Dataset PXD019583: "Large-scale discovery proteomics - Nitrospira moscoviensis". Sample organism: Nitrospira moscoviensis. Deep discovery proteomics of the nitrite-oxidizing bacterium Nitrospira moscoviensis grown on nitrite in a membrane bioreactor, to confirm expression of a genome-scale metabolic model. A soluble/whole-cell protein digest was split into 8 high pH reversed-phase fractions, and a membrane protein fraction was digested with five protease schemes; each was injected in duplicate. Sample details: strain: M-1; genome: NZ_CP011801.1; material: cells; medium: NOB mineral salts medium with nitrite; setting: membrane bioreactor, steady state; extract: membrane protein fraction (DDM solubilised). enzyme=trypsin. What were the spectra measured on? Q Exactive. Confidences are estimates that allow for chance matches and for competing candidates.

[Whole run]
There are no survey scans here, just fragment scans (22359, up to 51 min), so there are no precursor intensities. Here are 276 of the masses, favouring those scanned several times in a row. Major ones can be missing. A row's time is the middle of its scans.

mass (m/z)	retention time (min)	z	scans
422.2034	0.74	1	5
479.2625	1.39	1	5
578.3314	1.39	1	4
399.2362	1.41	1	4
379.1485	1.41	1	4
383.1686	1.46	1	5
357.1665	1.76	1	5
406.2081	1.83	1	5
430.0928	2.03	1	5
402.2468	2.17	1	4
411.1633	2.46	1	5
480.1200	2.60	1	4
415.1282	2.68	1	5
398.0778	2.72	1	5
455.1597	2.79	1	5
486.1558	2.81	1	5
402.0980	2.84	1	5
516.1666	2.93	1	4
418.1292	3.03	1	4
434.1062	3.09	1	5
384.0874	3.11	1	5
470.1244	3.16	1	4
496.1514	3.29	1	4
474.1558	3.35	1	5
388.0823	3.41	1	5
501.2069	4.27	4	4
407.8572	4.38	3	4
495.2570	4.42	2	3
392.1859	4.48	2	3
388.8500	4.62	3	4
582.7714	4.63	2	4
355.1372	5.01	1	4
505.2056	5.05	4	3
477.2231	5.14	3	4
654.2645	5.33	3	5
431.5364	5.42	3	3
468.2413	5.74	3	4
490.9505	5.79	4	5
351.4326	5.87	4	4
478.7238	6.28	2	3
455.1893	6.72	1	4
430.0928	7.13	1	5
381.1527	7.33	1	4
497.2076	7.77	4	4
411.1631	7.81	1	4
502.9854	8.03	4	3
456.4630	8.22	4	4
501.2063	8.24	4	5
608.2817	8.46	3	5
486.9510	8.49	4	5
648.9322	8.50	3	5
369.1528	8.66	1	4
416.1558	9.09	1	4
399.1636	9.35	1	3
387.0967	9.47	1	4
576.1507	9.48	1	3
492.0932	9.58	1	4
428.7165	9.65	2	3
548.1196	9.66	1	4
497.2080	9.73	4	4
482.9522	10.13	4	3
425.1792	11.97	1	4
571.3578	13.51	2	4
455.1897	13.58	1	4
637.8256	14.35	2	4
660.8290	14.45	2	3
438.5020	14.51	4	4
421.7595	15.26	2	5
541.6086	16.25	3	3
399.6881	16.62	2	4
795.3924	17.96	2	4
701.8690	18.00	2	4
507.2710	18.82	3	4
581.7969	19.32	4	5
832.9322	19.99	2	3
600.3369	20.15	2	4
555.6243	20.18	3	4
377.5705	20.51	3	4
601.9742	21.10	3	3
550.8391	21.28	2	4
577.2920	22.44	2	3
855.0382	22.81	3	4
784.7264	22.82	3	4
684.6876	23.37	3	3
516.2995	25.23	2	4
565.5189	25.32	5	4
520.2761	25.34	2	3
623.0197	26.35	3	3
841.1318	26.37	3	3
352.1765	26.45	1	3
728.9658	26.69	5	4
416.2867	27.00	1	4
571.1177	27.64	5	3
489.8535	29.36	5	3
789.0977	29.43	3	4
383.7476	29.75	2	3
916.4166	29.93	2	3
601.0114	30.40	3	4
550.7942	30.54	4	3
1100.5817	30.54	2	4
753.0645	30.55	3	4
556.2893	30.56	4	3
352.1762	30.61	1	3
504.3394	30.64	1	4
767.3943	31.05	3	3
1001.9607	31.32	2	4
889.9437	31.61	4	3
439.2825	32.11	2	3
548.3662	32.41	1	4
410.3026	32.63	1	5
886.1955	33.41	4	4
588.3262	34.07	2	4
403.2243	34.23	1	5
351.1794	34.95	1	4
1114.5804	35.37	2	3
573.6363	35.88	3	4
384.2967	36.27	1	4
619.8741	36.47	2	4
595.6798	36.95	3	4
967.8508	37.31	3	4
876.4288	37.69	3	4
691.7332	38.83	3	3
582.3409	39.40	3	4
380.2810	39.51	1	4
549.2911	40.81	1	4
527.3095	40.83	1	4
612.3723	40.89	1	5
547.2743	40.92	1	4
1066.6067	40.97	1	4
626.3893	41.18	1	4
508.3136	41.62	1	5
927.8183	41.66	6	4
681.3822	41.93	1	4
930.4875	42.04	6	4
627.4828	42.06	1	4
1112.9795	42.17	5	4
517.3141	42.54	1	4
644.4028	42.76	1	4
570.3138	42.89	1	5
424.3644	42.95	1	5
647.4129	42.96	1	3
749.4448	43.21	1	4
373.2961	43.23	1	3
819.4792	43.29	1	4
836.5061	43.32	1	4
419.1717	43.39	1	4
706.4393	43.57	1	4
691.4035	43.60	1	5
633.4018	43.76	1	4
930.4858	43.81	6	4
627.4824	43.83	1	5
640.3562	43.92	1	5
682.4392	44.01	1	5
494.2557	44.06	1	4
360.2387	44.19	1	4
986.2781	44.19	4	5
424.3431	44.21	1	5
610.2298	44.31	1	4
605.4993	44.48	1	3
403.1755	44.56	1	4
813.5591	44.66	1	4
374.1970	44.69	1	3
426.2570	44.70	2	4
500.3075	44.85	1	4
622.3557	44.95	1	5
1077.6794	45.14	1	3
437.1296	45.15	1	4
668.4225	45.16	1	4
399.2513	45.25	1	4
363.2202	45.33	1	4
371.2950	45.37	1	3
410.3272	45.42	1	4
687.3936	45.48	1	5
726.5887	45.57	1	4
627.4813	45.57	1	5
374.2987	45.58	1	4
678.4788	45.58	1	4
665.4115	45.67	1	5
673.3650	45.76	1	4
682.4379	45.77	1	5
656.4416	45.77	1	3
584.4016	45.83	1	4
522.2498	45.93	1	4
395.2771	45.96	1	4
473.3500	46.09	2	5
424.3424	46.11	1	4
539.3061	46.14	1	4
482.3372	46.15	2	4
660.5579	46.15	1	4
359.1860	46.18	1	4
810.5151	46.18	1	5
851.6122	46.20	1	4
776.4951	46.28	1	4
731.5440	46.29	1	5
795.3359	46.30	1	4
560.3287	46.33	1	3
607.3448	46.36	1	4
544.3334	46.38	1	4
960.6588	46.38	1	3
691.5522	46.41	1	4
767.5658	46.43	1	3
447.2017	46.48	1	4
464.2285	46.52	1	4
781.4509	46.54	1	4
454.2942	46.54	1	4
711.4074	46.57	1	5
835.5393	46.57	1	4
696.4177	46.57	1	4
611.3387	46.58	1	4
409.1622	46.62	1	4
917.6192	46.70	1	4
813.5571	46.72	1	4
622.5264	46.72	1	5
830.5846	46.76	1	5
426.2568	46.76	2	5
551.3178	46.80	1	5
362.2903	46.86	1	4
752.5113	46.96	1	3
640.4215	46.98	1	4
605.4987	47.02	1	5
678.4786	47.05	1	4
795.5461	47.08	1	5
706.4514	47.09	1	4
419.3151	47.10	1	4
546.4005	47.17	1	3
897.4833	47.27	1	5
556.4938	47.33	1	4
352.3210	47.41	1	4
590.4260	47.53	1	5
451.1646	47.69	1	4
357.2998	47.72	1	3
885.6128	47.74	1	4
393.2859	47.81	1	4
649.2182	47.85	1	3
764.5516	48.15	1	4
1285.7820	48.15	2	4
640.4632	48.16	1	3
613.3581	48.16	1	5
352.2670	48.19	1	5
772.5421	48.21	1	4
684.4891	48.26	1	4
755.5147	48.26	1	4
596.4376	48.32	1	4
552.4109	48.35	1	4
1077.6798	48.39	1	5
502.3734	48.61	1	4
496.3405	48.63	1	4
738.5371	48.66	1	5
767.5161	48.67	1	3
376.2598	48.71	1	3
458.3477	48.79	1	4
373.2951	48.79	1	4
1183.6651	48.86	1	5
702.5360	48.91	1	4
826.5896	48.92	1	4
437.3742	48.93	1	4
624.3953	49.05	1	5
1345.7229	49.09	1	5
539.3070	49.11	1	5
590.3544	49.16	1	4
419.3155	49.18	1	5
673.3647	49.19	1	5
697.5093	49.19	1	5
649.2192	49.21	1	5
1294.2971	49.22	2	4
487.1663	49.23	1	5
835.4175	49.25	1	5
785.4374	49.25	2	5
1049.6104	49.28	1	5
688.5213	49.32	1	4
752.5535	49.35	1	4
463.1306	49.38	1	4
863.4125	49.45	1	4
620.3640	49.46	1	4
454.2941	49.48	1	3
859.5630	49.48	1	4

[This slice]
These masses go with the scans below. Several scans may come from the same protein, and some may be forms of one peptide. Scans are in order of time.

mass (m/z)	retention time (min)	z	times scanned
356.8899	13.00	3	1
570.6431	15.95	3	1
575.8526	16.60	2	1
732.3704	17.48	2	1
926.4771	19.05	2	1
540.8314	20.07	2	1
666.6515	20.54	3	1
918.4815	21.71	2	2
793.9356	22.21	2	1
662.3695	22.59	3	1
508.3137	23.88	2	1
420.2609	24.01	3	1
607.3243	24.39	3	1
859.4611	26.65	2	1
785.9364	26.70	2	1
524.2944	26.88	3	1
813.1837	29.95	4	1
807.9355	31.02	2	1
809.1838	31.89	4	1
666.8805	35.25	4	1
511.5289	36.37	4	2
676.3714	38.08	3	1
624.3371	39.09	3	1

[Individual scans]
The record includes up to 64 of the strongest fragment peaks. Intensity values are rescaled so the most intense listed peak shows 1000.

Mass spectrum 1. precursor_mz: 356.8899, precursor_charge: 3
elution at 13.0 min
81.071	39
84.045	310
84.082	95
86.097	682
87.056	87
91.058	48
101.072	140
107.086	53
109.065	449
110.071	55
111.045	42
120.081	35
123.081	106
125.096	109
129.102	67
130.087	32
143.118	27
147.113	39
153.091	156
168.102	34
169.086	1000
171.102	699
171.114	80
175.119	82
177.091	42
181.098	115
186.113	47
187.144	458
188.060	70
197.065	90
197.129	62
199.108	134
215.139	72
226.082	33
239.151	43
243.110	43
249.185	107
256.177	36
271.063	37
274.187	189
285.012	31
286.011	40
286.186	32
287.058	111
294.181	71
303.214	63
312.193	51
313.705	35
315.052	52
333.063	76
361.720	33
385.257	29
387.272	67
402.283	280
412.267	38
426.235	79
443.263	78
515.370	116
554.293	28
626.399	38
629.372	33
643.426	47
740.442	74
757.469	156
Ion assignments: 147.113 is y1 | 303.214 is y2 | 402.283 is y3 | 515.370 is y4 | 643.426 is y5 | 757.469 is y6 | 199.108 is b2 | 312.193 is b3 | 426.235 is b4 | 554.293 is b5 | 129.102 is y1-H2O | 130.087 is y1-NH3 | 286.186 is y2-NH3 | 385.257 is y3-NH3 | 626.399 is y5-NH3 | 313.705 is y5-NH3^2 | 740.442 is y6-NH3 | 181.098 is b2-H2O | 294.181 is b3-H2O | 171.114 is a2 | 84.045 is Q-NH3 immonium | 84.082 is K-NH3 immonium | 86.097 is L/I immonium | 87.056 is N immonium | 101.072 is Q immonium
Suggested sequence: PTINQLVRK (prob. 99%)
Source protein: Small ribosomal subunit protein uS12 (rpsL, A0A0K2G9T8)

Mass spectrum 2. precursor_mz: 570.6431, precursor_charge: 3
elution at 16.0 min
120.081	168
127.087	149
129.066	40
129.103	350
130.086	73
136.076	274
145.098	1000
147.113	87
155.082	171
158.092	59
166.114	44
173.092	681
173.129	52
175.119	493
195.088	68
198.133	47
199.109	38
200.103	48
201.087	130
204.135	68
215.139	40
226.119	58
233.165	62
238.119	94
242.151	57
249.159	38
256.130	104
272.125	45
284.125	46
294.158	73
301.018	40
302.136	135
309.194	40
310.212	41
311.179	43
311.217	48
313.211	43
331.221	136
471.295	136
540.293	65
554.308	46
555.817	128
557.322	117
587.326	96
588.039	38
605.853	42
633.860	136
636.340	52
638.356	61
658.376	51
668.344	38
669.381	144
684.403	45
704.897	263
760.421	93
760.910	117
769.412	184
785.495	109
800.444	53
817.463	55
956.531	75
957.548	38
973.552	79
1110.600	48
Ion assignments: 175.119 is y1 | 331.221 is y2 | 166.114 is y2^2 | 557.322 is y4 | 817.463 is y6 | 973.552 is y8 | 1110.600 is y9 | 555.817 is y9^2 | 633.860 is y11^2 | 669.381 is y12^2 | 704.897 is y13^2 | 769.412 is y14^2 | 173.092 is b2 | 302.136 is b3 | 158.092 is y1-NH3 | 313.211 is y2-H2O | 540.293 is y4-NH3 | 800.444 is y6-NH3 | 956.531 is y8-NH3 | 760.421 is y14-H2O^2 | 760.910 is y14-NH3^2 | 155.082 is b2-H2O | 284.125 is b3-H2O | 145.098 is a2 | 129.066 is internal AG | 195.088 is internal HG | 200.103 is internal AAG | 201.087 is internal AE | 272.125 is internal AEA | 294.158 is internal GVH | 120.081 is F immonium
Suggested sequence: TAEAAGVHGVFIPERR (prob. 99%)
Source protein: Putative TrmH family tRNA/rRNA methyltransferase YacO (yacO, A0A0K2GJM8)

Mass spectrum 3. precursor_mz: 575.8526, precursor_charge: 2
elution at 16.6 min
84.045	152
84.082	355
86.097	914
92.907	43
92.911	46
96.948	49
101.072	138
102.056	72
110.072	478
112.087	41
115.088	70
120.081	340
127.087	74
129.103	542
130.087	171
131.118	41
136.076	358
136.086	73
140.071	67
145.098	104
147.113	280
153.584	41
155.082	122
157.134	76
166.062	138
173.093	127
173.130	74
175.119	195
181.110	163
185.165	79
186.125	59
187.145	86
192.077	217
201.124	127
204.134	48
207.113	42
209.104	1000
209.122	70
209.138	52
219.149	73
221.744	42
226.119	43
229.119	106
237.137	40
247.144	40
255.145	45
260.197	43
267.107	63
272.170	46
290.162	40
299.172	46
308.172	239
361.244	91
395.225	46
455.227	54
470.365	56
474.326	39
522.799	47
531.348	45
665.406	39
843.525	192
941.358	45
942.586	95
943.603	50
Ion assignments: 147.113 is y1 | 260.197 is y2 | 361.244 is y3 | 474.326 is y4 | 531.348 is y5 | 843.525 is y8 | 942.586 is y9 | 209.104 is b2 | 308.172 is b3 | 129.103 is y1-H2O | 130.087 is y1-NH3 | 290.162 is b3-H2O | 181.110 is a2 | 299.172 is internal VAQ | 84.045 is Q-NH3 immonium | 84.082 is K-NH3 immonium | 86.097 is L/I immonium | 101.072 is Q immonium | 110.072 is H immonium
Suggested sequence: AHVAQLGLTIK (prob. 99%)
Source protein: Putative Universal stress protein (NITMOv2_1043, A0A0K2G9E5)

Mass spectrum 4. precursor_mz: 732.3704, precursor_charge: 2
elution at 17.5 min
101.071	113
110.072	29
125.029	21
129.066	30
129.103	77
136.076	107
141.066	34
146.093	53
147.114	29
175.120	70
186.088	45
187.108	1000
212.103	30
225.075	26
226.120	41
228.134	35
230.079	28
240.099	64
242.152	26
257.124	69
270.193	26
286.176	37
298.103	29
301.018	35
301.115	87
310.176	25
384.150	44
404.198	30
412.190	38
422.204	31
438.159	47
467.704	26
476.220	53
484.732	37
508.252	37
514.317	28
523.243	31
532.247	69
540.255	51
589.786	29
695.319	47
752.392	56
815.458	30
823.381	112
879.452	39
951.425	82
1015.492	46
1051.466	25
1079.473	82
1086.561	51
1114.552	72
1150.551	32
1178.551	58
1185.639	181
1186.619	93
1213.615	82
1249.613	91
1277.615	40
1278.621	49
Ion assignments: 187.108 is y2 | 286.176 is y3 | 270.193 is b2 | 532.247 is b4 | 695.319 is b5 | 823.381 is b6 | 412.190 is b6^2 | 951.425 is b7 | 476.220 is b7^2 | 1079.473 is b8 | 540.255 is b8^2 | 1178.551 is b9 | 589.786 is b9^2 | 1277.615 is b10 | 752.392 is y7-NH3 | 467.704 is b7-NH3^2 | 1015.492 is b8-CH4SO | 228.134 is internal QV | 257.124 is internal QQ | 101.071 is Q immonium | 136.076 is Y immonium | 1278.621 is b10 13C
Suggested sequence: LRDM(ox)YQQQVVPA (prob. 99%)
Source protein: Large ribosomal subunit protein uL5 (rplE, A0A0K2G9J7)

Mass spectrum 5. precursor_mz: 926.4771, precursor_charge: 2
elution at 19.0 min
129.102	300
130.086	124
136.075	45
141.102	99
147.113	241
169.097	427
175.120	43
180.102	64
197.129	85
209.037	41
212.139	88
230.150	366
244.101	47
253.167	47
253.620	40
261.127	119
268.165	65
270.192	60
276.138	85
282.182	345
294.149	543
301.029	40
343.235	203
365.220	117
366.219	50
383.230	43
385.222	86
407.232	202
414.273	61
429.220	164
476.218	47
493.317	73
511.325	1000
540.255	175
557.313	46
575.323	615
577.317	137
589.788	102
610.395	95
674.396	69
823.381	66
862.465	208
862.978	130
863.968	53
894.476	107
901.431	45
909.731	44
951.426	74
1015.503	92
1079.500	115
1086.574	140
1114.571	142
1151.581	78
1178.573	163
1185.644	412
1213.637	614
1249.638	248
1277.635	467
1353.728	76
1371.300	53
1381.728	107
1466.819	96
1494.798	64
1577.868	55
Compared with scan 4, the neutral mass is about 388.21 Da heavier. Recurring here: that scan's b2, b6, b7, b7^2, b8^2, b9, b9^2 and b10. Shifted by that mass: scan 4's y2 to 575.323 (y5 here), y3 to 674.396 (y6 here).
Ion assignments: 147.113 is y1 | 294.149 is y2 | 407.232 is y3 | 575.323 is y5 | 674.396 is y6 | 270.192 is b2 | 385.222 is b3 | 823.381 is b6 | 951.426 is b7 | 476.218 is b7^2 | 1079.500 is b8 | 540.255 is b8^2 | 1178.573 is b9 | 589.788 is b9^2 | 1277.635 is b10 | 129.102 is y1-H2O | 130.086 is y1-NH3 | 230.150 is y2-CH4SO | 276.138 is y2-H2O | 343.235 is y3-CH4SO | 414.273 is y4-CH4SO | 511.325 is y5-CH4SO | 610.395 is y6-CH4SO | 253.167 is b2-NH3 | 1015.503 is b8-CH4SO | 1114.571 is b9-CH4SO | 1213.637 is b10-CH4SO | 1381.728 is b12-CH4SO | 1249.638 is a10 | 894.476 is precursor-CH4SO^2 | 268.165 is internal VPA | 282.182 is internal PAL | 429.220 is internal PALM(ox) | 136.075 is Y immonium
Suggested sequence: LRDM(ox)YQQQVVPALM(ox)K (prob. 99%)
Source protein: Large ribosomal subunit protein uL5 (rplE, A0A0K2G9J7)

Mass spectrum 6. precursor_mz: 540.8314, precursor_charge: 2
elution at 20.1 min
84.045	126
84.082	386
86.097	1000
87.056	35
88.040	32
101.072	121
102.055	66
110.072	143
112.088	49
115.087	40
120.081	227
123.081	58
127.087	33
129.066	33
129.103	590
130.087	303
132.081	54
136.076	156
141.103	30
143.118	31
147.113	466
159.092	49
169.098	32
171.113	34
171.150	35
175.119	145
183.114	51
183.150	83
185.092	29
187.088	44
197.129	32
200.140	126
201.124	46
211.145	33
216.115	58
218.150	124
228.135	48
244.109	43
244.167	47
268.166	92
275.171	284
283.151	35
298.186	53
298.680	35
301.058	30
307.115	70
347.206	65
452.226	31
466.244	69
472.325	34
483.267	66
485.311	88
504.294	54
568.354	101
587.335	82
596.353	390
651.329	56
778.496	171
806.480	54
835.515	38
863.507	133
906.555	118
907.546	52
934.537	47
Ion assignments: 147.113 is y1 | 218.150 is y2 | 275.171 is y3 | 485.311 is y5 | 298.186 is b2 | 483.267 is b4 | 596.353 is b5 | 298.680 is b5^2 | 347.206 is b6^2 | 806.480 is b7 | 863.507 is b8 | 934.537 is b9 | 129.103 is y1-H2O | 130.087 is y1-NH3 | 200.140 is y2-H2O | 201.124 is y2-NH3 | 466.244 is b4-NH3 | 568.354 is a5 | 778.496 is a7 | 835.515 is a8 | 906.555 is a9 | 129.066 is internal GA | 143.118 is internal GL-CO | 171.113 is internal GL | 183.150 is internal LP-CO | 211.145 is internal LP | 268.166 is internal GLP | 84.045 is Q-NH3 immonium | 84.082 is K-NH3 immonium | 86.097 is L/I immonium | 101.072 is Q immonium | 112.088 is R-NH3 immonium
Suggested sequence: (fo)-LRQGLPIGAK (prob. 85%)
Source protein: Large ribosomal subunit protein uL5 (rplE, A0A0K2G9J7)

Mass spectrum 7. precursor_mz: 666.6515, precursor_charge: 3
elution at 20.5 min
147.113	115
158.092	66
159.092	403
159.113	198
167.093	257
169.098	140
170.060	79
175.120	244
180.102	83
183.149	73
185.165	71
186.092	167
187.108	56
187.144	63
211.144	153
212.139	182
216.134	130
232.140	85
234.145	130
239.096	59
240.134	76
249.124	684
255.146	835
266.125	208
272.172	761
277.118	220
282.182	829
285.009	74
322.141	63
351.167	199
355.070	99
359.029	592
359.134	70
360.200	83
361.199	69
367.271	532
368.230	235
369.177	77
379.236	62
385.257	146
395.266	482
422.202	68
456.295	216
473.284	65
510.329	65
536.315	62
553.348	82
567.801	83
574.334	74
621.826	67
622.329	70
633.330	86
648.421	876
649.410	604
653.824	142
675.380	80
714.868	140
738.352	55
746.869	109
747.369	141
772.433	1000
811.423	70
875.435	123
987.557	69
Ion assignments: none made
Suggested sequence: no reliable match

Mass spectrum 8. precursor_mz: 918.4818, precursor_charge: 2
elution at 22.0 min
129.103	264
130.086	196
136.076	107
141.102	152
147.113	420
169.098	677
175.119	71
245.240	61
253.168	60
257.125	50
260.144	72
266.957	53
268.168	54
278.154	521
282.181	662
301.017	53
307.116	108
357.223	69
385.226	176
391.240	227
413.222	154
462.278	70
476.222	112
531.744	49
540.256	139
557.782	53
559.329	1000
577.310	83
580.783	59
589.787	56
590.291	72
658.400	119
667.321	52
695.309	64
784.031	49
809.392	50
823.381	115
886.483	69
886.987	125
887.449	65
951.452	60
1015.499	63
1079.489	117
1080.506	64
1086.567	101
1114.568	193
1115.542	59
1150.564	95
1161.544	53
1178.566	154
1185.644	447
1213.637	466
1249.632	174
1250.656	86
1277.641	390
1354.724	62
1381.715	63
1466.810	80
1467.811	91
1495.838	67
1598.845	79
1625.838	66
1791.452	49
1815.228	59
Compared with scan 5, the neutral mass is about 15.99 Da lighter. Shared peaks include that scan's b6, b7^2, b8, b8^2, b9, b9^2, b10 and y1. Moved by the same mass: scan 5's y2 to 278.154, y3 to 391.240, y5 to 559.329, y6 to 658.400.
Ion assignments: 147.113 is y1 | 278.154 is y2 | 391.240 is y3 | 462.278 is y4 | 559.329 is y5 | 658.400 is y6 | 385.226 is b3 | 695.309 is b5 | 823.381 is b6 | 951.452 is b7 | 476.222 is b7^2 | 1079.489 is b8 | 540.256 is b8^2 | 1178.566 is b9 | 589.787 is b9^2 | 1277.641 is b10 | 129.103 is y1-H2O | 130.086 is y1-NH3 | 260.144 is y2-H2O | 253.168 is b2-NH3 | 1015.499 is b8-CH4SO | 531.744 is b8-NH3^2 | 1114.568 is b9-CH4SO | 1161.544 is b9-NH3 | 580.783 is b9-H2O^2 | 1213.637 is b10-CH4SO | 357.223 is a3 | 667.321 is a5 | 886.483 is precursor-CH4SO^2 | 141.102 is internal PA-CO | 169.098 is internal PA | 257.125 is internal QQ | 268.168 is internal VPA | 282.181 is internal PAL | 413.222 is internal PALM | 136.076 is Y immonium | 590.291 is b9^2 13C | 886.987 is precursor-CH4SO^2 13C
Suggested sequence: LRDM(ox)YQQQVVPALMK (prob. 99%)
Source protein: Large ribosomal subunit protein uL5 (rplE, A0A0K2G9J7)

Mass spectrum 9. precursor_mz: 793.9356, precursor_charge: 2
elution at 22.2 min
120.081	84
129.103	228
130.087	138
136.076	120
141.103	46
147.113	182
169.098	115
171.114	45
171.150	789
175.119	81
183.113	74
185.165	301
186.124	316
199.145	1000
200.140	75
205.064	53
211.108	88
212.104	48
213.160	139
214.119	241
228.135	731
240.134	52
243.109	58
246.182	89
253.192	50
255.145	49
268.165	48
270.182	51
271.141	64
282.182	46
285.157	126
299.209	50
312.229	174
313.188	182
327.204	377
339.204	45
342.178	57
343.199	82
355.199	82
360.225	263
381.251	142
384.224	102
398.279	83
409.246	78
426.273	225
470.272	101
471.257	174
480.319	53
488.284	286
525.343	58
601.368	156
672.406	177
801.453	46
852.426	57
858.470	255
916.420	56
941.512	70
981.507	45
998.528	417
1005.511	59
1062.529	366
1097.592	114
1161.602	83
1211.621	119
Ion assignments: 147.113 is y1 | 246.182 is y2 | 360.225 is y3 | 488.284 is y4 | 601.368 is y5 | 672.406 is y6 | 801.453 is y7 | 858.470 is y8 | 1005.511 is y9 | 1062.529 is y10 | 1161.602 is y11 | 199.145 is b2 | 312.229 is b3 | 426.273 is b4 | 525.343 is b5 | 129.103 is y1-H2O | 130.087 is y1-NH3 | 343.199 is y3-NH3 | 470.272 is y4-H2O | 471.257 is y4-NH3 | 941.512 is y9-CH4SO | 998.528 is y10-CH4SO | 1097.592 is y11-CH4SO | 409.246 is b4-NH3 | 171.150 is a2 | 398.279 is a4 | 185.165 is internal VL-CO | 186.124 is internal NV-CO | 200.140 is internal LN-CO | 205.064 is internal GM(ox) | 213.160 is internal VL | 214.119 is internal NV | 228.135 is internal LN | 243.109 is internal QN | 271.141 is internal NVG | 313.188 is internal AIQ | 327.204 is internal VLN | 342.178 is internal QNV | 384.224 is internal LNVG
Suggested sequence: VVLNVGM(ox)GEAIQNVK (prob. 99%)
Source protein: Large ribosomal subunit protein uL5 (rplE, A0A0K2G9J7)

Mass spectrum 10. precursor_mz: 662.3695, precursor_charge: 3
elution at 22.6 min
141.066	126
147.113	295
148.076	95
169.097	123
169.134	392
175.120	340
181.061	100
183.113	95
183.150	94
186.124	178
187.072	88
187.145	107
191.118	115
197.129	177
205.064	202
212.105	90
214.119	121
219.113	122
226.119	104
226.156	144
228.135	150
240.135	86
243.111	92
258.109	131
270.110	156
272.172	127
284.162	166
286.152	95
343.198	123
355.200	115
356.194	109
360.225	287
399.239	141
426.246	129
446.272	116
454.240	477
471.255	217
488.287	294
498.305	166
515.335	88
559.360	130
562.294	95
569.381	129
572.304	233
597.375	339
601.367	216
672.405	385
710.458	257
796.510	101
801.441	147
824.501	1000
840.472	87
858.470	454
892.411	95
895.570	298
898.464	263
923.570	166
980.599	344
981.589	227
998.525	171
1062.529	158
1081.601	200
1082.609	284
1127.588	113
Compared with scan 9, the neutral mass is about 398.23 Da heavier. Shared peaks include that scan's y1, y3, y4, y5, y6, y8 and y10. Shifted by that mass: scan 9's b2 to 597.375 (b5 here), b3 to 710.458 (b6 here), b4 to 824.501 (b7 here), b5 to 923.570 (b8 here).
Ion assignments: 147.113 is y1 | 360.225 is y3 | 488.287 is y4 | 601.367 is y5 | 672.405 is y6 | 858.470 is y8 | 1062.529 is y10 | 399.239 is b3 | 498.305 is b4 | 597.375 is b5 | 710.458 is b6 | 824.501 is b7 | 923.570 is b8 | 980.599 is b9 | 343.198 is y3-NH3 | 471.255 is y4-NH3 | 998.525 is y10-CH4SO | 191.118 is b3-H2O^2 | 569.381 is a5 | 796.510 is a7 | 895.570 is a8 | 186.124 is internal NV-CO | 187.072 is internal GE | 205.064 is internal GM(ox) | 214.119 is internal NV | 228.135 is internal LN | 243.111 is internal QN | 258.109 is internal GEA | 356.194 is internal IQN
Suggested sequence: LERVVLNVGM(ox)GEAIQNVK (prob. 99%)
Source protein: Large ribosomal subunit protein uL5 (rplE, A0A0K2G9J7)
Probably mixed in: REPAPPKEPGDM(ox)IKPPDNVLASLR, 4+, precursor 661.61. Ions: 175.120 is y1 | 286.152 is b2 | 446.272 is y4 | 454.240 is b4 | 559.360 is y5 | 1081.601 is y10

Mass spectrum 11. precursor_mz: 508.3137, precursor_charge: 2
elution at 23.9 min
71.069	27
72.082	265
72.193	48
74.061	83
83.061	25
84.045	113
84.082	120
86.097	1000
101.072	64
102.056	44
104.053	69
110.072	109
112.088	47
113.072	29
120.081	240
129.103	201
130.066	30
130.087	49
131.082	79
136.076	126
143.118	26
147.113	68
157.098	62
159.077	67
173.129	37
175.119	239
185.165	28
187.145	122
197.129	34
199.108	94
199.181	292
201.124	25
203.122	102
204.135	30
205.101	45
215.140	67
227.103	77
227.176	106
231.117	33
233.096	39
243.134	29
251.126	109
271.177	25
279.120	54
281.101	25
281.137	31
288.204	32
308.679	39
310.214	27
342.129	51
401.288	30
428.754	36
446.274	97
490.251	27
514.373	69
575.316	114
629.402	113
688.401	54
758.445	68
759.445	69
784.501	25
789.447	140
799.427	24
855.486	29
Ion assignments: 175.119 is y1 | 288.204 is y2 | 446.274 is y4 | 575.316 is y5 | 688.401 is y6 | 789.447 is y7 | 227.176 is b2 | 271.177 is y2-NH3 | 310.214 is b3-H2O | 199.181 is a2 | 74.061 is T immonium | 84.045 is E-H2O immonium | 86.097 is L/I immonium | 102.056 is E immonium | 112.088 is R-NH3 immonium
Suggested sequence: LLTLEGTLR (prob. 99%)
Source protein: Methylated-DNA--protein-cysteine methyltransferase (ogt, A0A0K2GK77)
Probably mixed in: ASPEDLLIR, 2+, precursor 507.29. Ions: 159.077 is b2 | 401.288 is y3 | 514.373 is y4 | 629.402 is y5 | 758.445 is y6

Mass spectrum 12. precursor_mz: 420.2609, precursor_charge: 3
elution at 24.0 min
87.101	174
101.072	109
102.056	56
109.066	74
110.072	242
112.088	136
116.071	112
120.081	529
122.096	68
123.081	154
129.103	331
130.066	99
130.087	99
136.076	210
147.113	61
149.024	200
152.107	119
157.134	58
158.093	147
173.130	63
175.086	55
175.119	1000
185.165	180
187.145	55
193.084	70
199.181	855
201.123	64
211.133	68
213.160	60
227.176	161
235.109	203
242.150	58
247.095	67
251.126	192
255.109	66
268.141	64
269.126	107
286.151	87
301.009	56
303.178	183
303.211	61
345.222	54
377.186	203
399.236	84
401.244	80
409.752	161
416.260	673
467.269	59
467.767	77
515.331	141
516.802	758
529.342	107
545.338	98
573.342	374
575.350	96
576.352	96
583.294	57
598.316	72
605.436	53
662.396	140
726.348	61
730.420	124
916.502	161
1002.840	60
Ion assignments: 175.119 is y1 | 303.178 is y2 | 416.260 is y3 | 515.331 is y4 | 662.396 is y5 | 409.752 is y6^2 | 467.269 is y7^2 | 516.802 is y8^2 | 573.342 is y9^2 | 227.176 is b2 | 158.093 is y1-NH3 | 286.151 is y2-NH3 | 399.236 is y3-NH3 | 401.244 is y6-NH3^2 | 916.502 is y7-NH3 | 199.181 is a2 | 185.165 is internal LV-CO | 213.160 is internal LV | 242.150 is internal IQ | 101.072 is Q immonium | 112.088 is R-NH3 immonium | 120.081 is F immonium
Suggested sequence: LLVDRFVIQR (prob. 99%)
Source protein: Precorrin-3B C(17)-methyltransferase (NITMOv2_1600, A0A0K2GAY4)

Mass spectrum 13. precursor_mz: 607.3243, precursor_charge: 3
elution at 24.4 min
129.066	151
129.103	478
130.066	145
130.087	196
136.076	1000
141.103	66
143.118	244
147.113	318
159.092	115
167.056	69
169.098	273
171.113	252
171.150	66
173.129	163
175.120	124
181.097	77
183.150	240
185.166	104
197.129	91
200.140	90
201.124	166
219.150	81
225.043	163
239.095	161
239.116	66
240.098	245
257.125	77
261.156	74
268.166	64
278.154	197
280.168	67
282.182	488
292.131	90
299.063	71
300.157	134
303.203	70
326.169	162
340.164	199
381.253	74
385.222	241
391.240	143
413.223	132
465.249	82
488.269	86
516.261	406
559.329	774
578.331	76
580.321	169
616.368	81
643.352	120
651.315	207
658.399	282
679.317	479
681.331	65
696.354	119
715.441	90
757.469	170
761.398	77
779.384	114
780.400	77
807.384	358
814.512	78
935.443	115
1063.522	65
Compared with scan 8, the neutral mass is about 16.00 Da lighter. Recurring here: that scan's b3, y1, y2, y3, y5 and y6. Moved by the same mass: that scan's b6 to 807.384, b7 to 935.443.
Ion assignments: 147.113 is y1 | 278.154 is y2 | 391.240 is y3 | 559.329 is y5 | 280.168 is y5^2 | 658.399 is y6 | 757.469 is y7 | 385.222 is b3 | 516.261 is b4 | 340.164 is b5^2 | 807.384 is b6 | 935.443 is b7 | 129.103 is y1-H2O | 130.087 is y1-NH3 | 488.269 is a4 | 779.384 is a6 | 141.103 is internal PA-CO | 169.098 is internal PA | 197.129 is internal VP | 257.125 is internal QQ | 268.166 is internal VPA | 282.182 is internal PAL | 292.131 is internal YQ | 381.253 is internal VPAL | 413.223 is internal PALM | 136.076 is Y immonium
Suggested sequence: LRDMYQQQVVPALMK (prob. 99%)
Source protein: Large ribosomal subunit protein uL5 (rplE, A0A0K2G9J7)

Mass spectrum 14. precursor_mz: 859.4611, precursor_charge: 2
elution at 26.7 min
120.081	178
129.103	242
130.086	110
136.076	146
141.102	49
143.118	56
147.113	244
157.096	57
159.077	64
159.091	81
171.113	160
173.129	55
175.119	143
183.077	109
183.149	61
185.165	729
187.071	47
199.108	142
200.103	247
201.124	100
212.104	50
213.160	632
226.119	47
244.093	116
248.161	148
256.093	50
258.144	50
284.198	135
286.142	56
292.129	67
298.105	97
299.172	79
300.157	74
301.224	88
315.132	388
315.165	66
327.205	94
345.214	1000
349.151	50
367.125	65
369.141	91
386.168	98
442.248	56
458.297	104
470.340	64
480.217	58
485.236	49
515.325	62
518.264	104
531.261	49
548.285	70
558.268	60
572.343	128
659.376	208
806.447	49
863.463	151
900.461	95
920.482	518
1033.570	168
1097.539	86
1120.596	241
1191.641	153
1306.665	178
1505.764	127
Ion assignments: 147.113 is y1 | 248.161 is y2 | 345.214 is y3 | 458.297 is y4 | 515.325 is y5 | 572.343 is y6 | 659.376 is y7 | 806.447 is y8 | 863.463 is y9 | 920.482 is y10 | 1033.570 is y11 | 1120.596 is y12 | 1191.641 is y13 | 1306.665 is y14 | 1505.764 is y16 | 213.160 is b2 | 284.198 is b3 | 129.103 is y1-H2O | 130.086 is y1-NH3 | 327.205 is y3-H2O | 185.165 is a2 | 143.118 is internal VA-CO | 159.077 is internal AS | 171.113 is internal VA | 173.129 is internal SL-CO | 187.071 is internal DA | 199.108 is internal PT | 200.103 is internal AQ | 201.124 is internal SL | 244.093 is internal QD | 258.144 is internal SLG | 292.129 is internal GFS | 299.172 is internal VAQ | 315.132 is internal AQD | 315.165 is internal SLGG | 349.151 is internal GGFS | 386.168 is internal AQDA | 120.081 is F immonium
Suggested sequence: IVAQDASLGGFSGGLPTK (prob. 99%)
Source protein: Methylated-DNA--protein-cysteine methyltransferase (ogt, A0A0K2GK77)

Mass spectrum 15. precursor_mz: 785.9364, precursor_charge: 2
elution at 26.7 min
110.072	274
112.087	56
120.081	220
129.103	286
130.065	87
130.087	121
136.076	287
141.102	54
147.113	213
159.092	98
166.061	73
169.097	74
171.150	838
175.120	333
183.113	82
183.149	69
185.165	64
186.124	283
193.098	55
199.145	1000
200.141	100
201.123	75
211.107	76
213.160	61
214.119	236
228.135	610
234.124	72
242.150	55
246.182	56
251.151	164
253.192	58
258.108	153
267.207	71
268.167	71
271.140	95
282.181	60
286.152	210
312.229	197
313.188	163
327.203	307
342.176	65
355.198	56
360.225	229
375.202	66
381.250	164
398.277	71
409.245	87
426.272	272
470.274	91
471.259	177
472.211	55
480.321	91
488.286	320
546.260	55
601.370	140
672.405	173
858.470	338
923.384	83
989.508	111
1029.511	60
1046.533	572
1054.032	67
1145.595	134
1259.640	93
Compared with scan 9, the neutral mass is about 16.00 Da lighter. The peaks in common include scan 9's b4, y1, y2, y3, y4, y5, y6 and y8. Shifted by that mass: scan 9's y9 to 989.508, y10 to 1046.533, y11 to 1145.595.
Ion assignments: 147.113 is y1 | 246.182 is y2 | 360.225 is y3 | 488.286 is y4 | 601.370 is y5 | 672.405 is y6 | 858.470 is y8 | 989.508 is y9 | 1046.533 is y10 | 1145.595 is y11 | 1259.640 is y12 | 199.145 is b2 | 312.229 is b3 | 426.272 is b4 | 129.103 is y1-H2O | 130.087 is y1-NH3 | 470.274 is y4-H2O | 471.259 is y4-NH3 | 1029.511 is y10-NH3 | 409.245 is b4-NH3 | 171.150 is a2 | 398.277 is a4 | 185.165 is internal VL-CO | 186.124 is internal NV-CO | 200.141 is internal LN-CO | 213.160 is internal VL | 214.119 is internal NV | 228.135 is internal LN | 242.150 is internal IQ | 258.108 is internal GEA | 271.140 is internal NVG | 313.188 is internal AIQ | 327.203 is internal VLN | 342.176 is internal QNV
Suggested sequence: VVLNVGMGEAIQNVK (prob. 99%)
Source protein: Large ribosomal subunit protein uL5 (rplE, A0A0K2G9J7)

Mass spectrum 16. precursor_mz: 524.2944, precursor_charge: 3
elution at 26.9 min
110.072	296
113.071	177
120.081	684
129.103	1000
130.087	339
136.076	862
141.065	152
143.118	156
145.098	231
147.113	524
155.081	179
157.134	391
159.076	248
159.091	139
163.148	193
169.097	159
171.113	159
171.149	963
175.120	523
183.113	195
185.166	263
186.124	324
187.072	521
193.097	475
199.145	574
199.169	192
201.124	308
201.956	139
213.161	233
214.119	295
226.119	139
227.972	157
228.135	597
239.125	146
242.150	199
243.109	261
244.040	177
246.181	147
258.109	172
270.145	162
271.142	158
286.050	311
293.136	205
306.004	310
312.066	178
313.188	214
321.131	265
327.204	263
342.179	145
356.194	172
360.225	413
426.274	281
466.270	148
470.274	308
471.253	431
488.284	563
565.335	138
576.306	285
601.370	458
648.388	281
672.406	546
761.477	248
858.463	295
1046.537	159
Same neutral mass as scan 15, at another charge and at about the same time. The peaks in common include scan 15's y1, y2, y3, y4, y5, y6, y8 and y10.
Ion assignments: 147.113 is y1 | 246.181 is y2 | 360.225 is y3 | 488.284 is y4 | 601.370 is y5 | 672.406 is y6 | 858.463 is y8 | 1046.537 is y10 | 199.145 is b2 | 426.274 is b4 | 129.103 is y1-H2O | 130.087 is y1-NH3 | 470.274 is y4-H2O | 471.253 is y4-NH3 | 565.335 is b6-NH3 | 171.149 is a2 | 258.109 is internal GEA | 271.142 is internal NVG | 313.188 is internal AIQ | 327.204 is internal VLN | 342.179 is internal QNV | 356.194 is internal IQN
Suggested sequence: VVLNVGMGEAIQNVK (prob. 99%)
Source protein: Large ribosomal subunit protein uL5 (rplE, A0A0K2G9J7)

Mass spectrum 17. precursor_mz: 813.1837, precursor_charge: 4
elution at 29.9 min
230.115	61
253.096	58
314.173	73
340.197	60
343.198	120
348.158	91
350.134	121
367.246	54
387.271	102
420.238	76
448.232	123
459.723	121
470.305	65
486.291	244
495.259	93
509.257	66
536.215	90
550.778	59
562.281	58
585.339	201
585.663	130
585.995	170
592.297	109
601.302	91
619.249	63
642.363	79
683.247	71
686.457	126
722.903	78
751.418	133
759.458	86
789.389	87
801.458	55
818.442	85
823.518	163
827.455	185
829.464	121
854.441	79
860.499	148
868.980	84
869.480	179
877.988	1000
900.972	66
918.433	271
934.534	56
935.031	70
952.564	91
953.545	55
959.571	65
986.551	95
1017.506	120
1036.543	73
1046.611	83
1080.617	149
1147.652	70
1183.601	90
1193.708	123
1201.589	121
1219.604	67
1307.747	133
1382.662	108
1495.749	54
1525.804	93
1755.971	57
Ion assignments: 387.271 is y3 | 686.457 is y6 | 823.518 is y7 | 952.564 is y8 | 1080.617 is y9 | 1193.708 is y10 | 1307.747 is y11 | 722.903 is y12^2 | 751.418 is y13^2 | 829.464 is y15^2 | 877.988 is y16^2 | 585.663 is y16^3 | 934.534 is y17^2 | 470.305 is b4 | 585.339 is b5 | 642.363 is b6 | 789.389 is b7 | 918.433 is b8 | 459.723 is b8^2 | 1017.506 is b9 | 509.257 is b9^2 | 1219.604 is b11 | 1382.662 is b12 | 1495.749 is b13 | 868.980 is y16-H2O^2 | 869.480 is y16-NH3^2 | 854.441 is b8-CH4SO | 550.778 is b10-H2O^2 | 1201.589 is b11-H2O | 601.302 is b11-H2O^2 | 448.232 is internal PGVGH | 585.995 is y16^3 13C | 935.031 is y17^2 13C
Suggested sequence: VRLTN(deam)GM(ox)EVTTYIPGVGHNLQEHSIVLVR (prob. 98%)
Source protein: Small ribosomal subunit protein uS12 (rpsL, A0A0K2G9T8)

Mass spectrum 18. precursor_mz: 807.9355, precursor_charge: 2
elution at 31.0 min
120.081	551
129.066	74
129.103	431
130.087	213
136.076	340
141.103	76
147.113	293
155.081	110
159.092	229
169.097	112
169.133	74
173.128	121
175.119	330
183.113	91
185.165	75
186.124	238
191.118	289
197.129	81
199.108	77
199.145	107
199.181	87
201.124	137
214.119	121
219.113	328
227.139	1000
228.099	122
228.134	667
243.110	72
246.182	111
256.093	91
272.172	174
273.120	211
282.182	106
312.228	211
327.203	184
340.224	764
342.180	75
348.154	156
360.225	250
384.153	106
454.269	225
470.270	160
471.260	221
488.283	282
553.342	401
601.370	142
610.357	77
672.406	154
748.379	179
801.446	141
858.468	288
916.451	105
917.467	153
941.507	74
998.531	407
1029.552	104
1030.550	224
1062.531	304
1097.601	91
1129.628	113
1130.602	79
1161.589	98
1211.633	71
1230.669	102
Compared with scan 9, this peptide measures about 28.00 Da heavier. Recurring here: that scan's y3, y4, y5, y6, y7, y8, y10 and y11. Shifted by that mass: scan 9's b2 to 227.139, b3 to 340.224, b4 to 454.269, b5 to 553.342.
Ion assignments: 147.113 is y1 | 246.182 is y2 | 360.225 is y3 | 488.283 is y4 | 601.370 is y5 | 672.406 is y6 | 801.446 is y7 | 858.468 is y8 | 1062.531 is y10 | 1161.589 is y11 | 227.139 is b2 | 340.224 is b3 | 454.269 is b4 | 553.342 is b5 | 610.357 is b6 | 129.103 is y1-H2O | 130.087 is y1-NH3 | 471.260 is y4-NH3 | 941.507 is y9-CH4SO | 998.531 is y10-CH4SO | 1097.601 is y11-CH4SO | 1211.633 is y12-CH4SO | 199.145 is a2 | 312.228 is a3 | 186.124 is internal NV-CO | 214.119 is internal NV | 228.134 is internal LN | 243.110 is internal QN | 327.203 is internal VLN | 342.180 is internal QNV
Suggested sequence: (fo)-VVLNVGM(ox)GEAIQNVK (prob. 90%)
Source protein: Large ribosomal subunit protein uL5 (rplE, A0A0K2G9J7)

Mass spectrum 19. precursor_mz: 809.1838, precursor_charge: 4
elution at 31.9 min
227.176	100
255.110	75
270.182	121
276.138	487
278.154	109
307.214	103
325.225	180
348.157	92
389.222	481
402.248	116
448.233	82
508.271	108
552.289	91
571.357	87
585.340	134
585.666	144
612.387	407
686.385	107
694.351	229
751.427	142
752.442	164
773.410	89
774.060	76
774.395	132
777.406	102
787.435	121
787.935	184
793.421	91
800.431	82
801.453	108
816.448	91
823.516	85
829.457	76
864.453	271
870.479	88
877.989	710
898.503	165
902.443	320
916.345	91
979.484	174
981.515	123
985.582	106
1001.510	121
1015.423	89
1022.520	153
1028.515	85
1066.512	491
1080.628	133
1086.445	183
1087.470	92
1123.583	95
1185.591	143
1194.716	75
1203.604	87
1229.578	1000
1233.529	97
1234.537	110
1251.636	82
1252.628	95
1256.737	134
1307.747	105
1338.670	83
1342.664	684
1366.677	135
Compared with scan 17, this peptide measures about 16.00 Da lighter. Shared peaks include scan 17's b5, y7, y9, y11, y13^2, y15^2, y16^2 and y16^3. Shifted by that mass: that scan's b8 to 902.443, b9 to 1001.510, b11 to 1203.604, b12 to 1366.677.
Ion assignments: 823.516 is y7 | 1080.628 is y9 | 1307.747 is y11 | 751.427 is y13^2 | 829.457 is y15^2 | 877.989 is y16^2 | 585.666 is y16^3 | 585.340 is b5 | 773.410 is b7 | 902.443 is b8 | 1001.510 is b9 | 1203.604 is b11 | 1366.677 is b12 | 1185.591 is b11-H2O | 1338.670 is a12 | 448.233 is internal PGVGH
Suggested sequence: VRLTN(deam)GMEVTTYIPGVGHNLQEHSIVLVR (prob. 85%)
Source protein: Small ribosomal subunit protein uS12 (rpsL, A0A0K2G9T8)

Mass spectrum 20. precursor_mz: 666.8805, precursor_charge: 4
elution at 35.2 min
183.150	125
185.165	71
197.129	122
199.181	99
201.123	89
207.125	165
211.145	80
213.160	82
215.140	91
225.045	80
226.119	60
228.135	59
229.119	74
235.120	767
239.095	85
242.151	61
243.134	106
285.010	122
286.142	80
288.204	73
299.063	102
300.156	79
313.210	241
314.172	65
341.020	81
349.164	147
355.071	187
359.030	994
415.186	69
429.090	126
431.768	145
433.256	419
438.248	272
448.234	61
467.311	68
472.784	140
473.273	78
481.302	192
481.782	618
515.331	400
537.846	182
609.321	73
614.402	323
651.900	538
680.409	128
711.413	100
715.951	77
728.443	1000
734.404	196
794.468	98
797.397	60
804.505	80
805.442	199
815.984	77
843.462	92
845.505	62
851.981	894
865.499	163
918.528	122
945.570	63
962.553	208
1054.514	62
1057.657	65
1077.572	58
Ion assignments: 288.204 is y2 | 515.331 is y5 | 614.402 is y6 | 728.443 is y7 | 865.499 is y8 | 433.256 is y8^2 | 962.553 is y9 | 481.782 is y9^2 | 1077.572 is y10 | 313.210 is b2 | 431.768 is b7^2 | 481.302 is b8^2 | 537.846 is b9^2 | 651.900 is b11^2 | 680.409 is b12^2 | 794.468 is b14^2 | 851.981 is b15^2 | 711.413 is y7-NH3 | 473.273 is y9-NH3^2 | 845.505 is b7-NH3 | 472.784 is b8-NH3^2 | 1057.657 is b9-NH3 | 843.462 is b15-NH3^2 | 183.150 is internal PL-CO | 185.165 is internal LV-CO | 201.123 is internal LD-CO | 207.125 is internal PH-CO | 211.145 is internal PL | 213.160 is internal LV | 228.135 is internal VGA | 229.119 is internal LD | 235.120 is internal PH | 286.142 is internal LDG | 349.164 is internal PHN | 448.234 is internal PHNV
Suggested sequence: RREPPLLVILDGVEDPHNVGAVLR (prob. 99%)
Source protein: Putative TrmH family tRNA/rRNA methyltransferase YacO (yacO, A0A0K2GJM8)

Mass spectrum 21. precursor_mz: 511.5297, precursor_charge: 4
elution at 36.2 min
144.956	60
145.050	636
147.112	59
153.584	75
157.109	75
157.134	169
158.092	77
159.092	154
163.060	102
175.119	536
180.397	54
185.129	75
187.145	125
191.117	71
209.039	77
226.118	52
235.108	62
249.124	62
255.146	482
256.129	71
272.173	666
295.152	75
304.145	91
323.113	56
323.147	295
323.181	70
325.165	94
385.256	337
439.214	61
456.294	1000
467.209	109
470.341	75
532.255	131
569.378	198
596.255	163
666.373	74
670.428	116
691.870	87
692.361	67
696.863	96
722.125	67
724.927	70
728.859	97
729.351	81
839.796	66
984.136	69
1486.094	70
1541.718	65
Ion assignments: 175.119 is y1 | 272.173 is y2 | 385.256 is y3 | 456.294 is y4 | 569.378 is y5 | 670.428 is y6 | 304.145 is b2 | 467.209 is b3 | 596.255 is b4 | 157.109 is y1-H2O | 158.092 is y1-NH3 | 255.146 is y2-NH3 | 532.255 is b4-CH4SO | 728.859 is b11-H2O^2 | 729.351 is b11-NH3^2 | 439.214 is a3 | 157.134 is internal LA-CO | 185.129 is internal LA
Suggested sequence: RM(ox)YEFFDRLVTLALPR (prob. 99%)
Source protein: Large ribosomal subunit protein uL5 (rplE, A0A0K2G9J7)

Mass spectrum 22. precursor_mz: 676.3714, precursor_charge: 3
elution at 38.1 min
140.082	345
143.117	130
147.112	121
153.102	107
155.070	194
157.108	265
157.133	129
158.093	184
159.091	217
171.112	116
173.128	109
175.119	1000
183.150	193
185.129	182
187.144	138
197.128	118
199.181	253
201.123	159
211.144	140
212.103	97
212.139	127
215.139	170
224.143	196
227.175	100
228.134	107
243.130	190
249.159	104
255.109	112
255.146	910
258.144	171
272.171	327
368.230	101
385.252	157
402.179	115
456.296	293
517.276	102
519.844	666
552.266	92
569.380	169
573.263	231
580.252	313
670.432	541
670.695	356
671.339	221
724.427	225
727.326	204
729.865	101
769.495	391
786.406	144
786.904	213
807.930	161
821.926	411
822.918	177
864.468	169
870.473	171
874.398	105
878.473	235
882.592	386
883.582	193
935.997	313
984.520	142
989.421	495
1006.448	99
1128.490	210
Compared with scan 21, the neutral mass is about 16.00 Da lighter. The peaks in common include that scan's y1, y2, y3, y4, y5 and y6. Moved by the same mass: that scan's b4 to 580.252.
Ion assignments: 175.119 is y1 | 272.171 is y2 | 385.252 is y3 | 456.296 is y4 | 569.380 is y5 | 670.432 is y6 | 769.495 is y7 | 882.592 is y8 | 519.844 is y9^2 | 724.427 is y12^2 | 870.473 is y14^2 | 935.997 is y15^2 | 580.252 is b4 | 727.326 is b5 | 874.398 is b6 | 989.421 is b7 | 573.263 is b8^2 | 729.865 is b11^2 | 786.406 is b12^2 | 821.926 is b13^2 | 878.473 is b14^2 | 157.108 is y1-H2O | 158.093 is y1-NH3 | 255.146 is y2-NH3 | 368.230 is y3-NH3 | 1128.490 is b8-NH3 | 670.695 is precursor-NH3^3 | 157.133 is internal LA-CO | 173.128 is internal VT-CO | 183.150 is internal LP-CO | 185.129 is internal LA | 187.144 is internal TL-CO | 197.128 is internal TL-H2O | 201.123 is internal VT | 211.144 is internal LP | 215.139 is internal TL | 786.904 is b12^2 13C
Suggested sequence: RMYEFFDRLVTLALPR (prob. 99%)
Source protein: Large ribosomal subunit protein uL5 (rplE, A0A0K2G9J7)

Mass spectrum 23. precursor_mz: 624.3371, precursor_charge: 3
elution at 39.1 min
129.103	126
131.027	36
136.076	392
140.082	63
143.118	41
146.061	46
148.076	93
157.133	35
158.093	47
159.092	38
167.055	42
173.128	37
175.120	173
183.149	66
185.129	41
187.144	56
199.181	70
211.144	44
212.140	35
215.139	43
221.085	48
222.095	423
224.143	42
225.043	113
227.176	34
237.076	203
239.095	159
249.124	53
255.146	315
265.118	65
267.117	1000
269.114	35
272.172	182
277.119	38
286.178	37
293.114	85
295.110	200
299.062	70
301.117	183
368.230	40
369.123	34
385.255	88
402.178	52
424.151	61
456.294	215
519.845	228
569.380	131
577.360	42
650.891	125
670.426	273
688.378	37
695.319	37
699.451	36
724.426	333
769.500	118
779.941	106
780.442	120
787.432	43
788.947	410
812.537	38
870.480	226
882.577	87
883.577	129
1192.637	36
Against scan 22, this peptide measures about 156.10 Da lighter. Shared peaks include scan 22's y4, y5, y6, y7, y8, y9^2, y12^2 and y14^2. Shifted by that mass: scan 22's b4 to 424.151 (b3 here).
Ion assignments: 175.120 is y1 | 272.172 is y2 | 385.255 is y3 | 456.294 is y4 | 569.380 is y5 | 670.426 is y6 | 769.500 is y7 | 882.577 is y8 | 519.845 is y9^2 | 577.360 is y10^2 | 650.891 is y11^2 | 724.426 is y12^2 | 788.947 is y13^2 | 870.480 is y14^2 | 295.110 is b2 | 424.151 is b3 | 158.093 is y1-NH3 | 255.146 is y2-NH3 | 368.230 is y3-NH3 | 779.941 is y13-H2O^2 | 780.442 is y13-NH3^2 | 267.117 is a2 | 157.133 is internal LA-CO | 183.149 is internal LP-CO | 185.129 is internal LA | 187.144 is internal TL-CO | 211.144 is internal LP | 215.139 is internal TL | 249.124 is internal EF-CO | 265.118 is internal YE-CO | 277.119 is internal EF | 286.178 is internal TLA | 293.114 is internal YE | 136.076 is Y immonium
Suggested sequence: MYEFFDRLVTLALPR (prob. 99%)
Source protein: Large ribosomal subunit protein uL5 (rplE, A0A0K2G9J7)

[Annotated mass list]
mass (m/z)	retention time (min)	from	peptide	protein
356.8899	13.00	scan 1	PTINQLVRK	rpsL
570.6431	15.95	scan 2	TAEAAGVHGVFIPERR	yacO
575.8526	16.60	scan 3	AHVAQLGLTIK	Putative Universal stress protein (A0A0K2G9E5)
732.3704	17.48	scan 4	LRDM(ox)YQQQVVPA	rplE
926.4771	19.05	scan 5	LRDM(ox)YQQQVVPALM(ox)K	rplE
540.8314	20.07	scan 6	(fo)-LRQGLPIGAK	rplE
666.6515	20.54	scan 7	unassigned	-
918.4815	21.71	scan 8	LRDM(ox)YQQQVVPALMK	rplE
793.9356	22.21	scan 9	VVLNVGM(ox)GEAIQNVK	rplE
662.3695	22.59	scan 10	LERVVLNVGM(ox)GEAIQNVK	rplE
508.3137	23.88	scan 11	LLTLEGTLR	ogt
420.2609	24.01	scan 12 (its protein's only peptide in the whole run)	LLVDRFVIQR	Precorrin-3B C(17)-methyltransferase (A0A0K2GAY4) (rests on one peptide)
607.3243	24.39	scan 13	LRDMYQQQVVPALMK	rplE
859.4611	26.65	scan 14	IVAQDASLGGFSGGLPTK	ogt
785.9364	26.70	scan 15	VVLNVGMGEAIQNVK	rplE
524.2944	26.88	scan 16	VVLNVGMGEAIQNVK	rplE
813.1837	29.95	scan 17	VRLTN(deam)GM(ox)EVTTYIPGVGHNLQEHSIVLVR	rpsL
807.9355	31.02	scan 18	(fo)-VVLNVGM(ox)GEAIQNVK	rplE
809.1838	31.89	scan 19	VRLTN(deam)GMEVTTYIPGVGHNLQEHSIVLVR	rpsL
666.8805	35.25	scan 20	RREPPLLVILDGVEDPHNVGAVLR	yacO
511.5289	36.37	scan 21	RM(ox)YEFFDRLVTLALPR	rplE
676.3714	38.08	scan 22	RMYEFFDRLVTLALPR	rplE
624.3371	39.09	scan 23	MYEFFDRLVTLALPR	rplE

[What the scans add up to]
- Scans 1, 17 and 19: 2 peptides of Small ribosomal subunit protein uS12 (rpsL, A0A0K2G9T8). These scans cover residues 2-10 and 55-83 of its 123 residues.
- Scans 2 and 20: 2 peptides of Putative TrmH family tRNA/rRNA methyltransferase YacO (yacO, A0A0K2GJM8). These scans cover residues 98-137 of its 256 residues.
- Scans 4, 5, 6, 8, 9, 10, 13, 15, 16, 18, 21, 22 and 23: 7 peptides of Large ribosomal subunit protein uL5 (rplE, A0A0K2G9J7). These scans cover residues 40-54, 67-84, 115-124 and 131-146 of its 215 residues.
- Scans 11 and 14: 2 peptides of Methylated-DNA--protein-cysteine methyltransferase (ogt, A0A0K2GK77). These scans cover residues 144-161 and 164-172 of its 175 residues.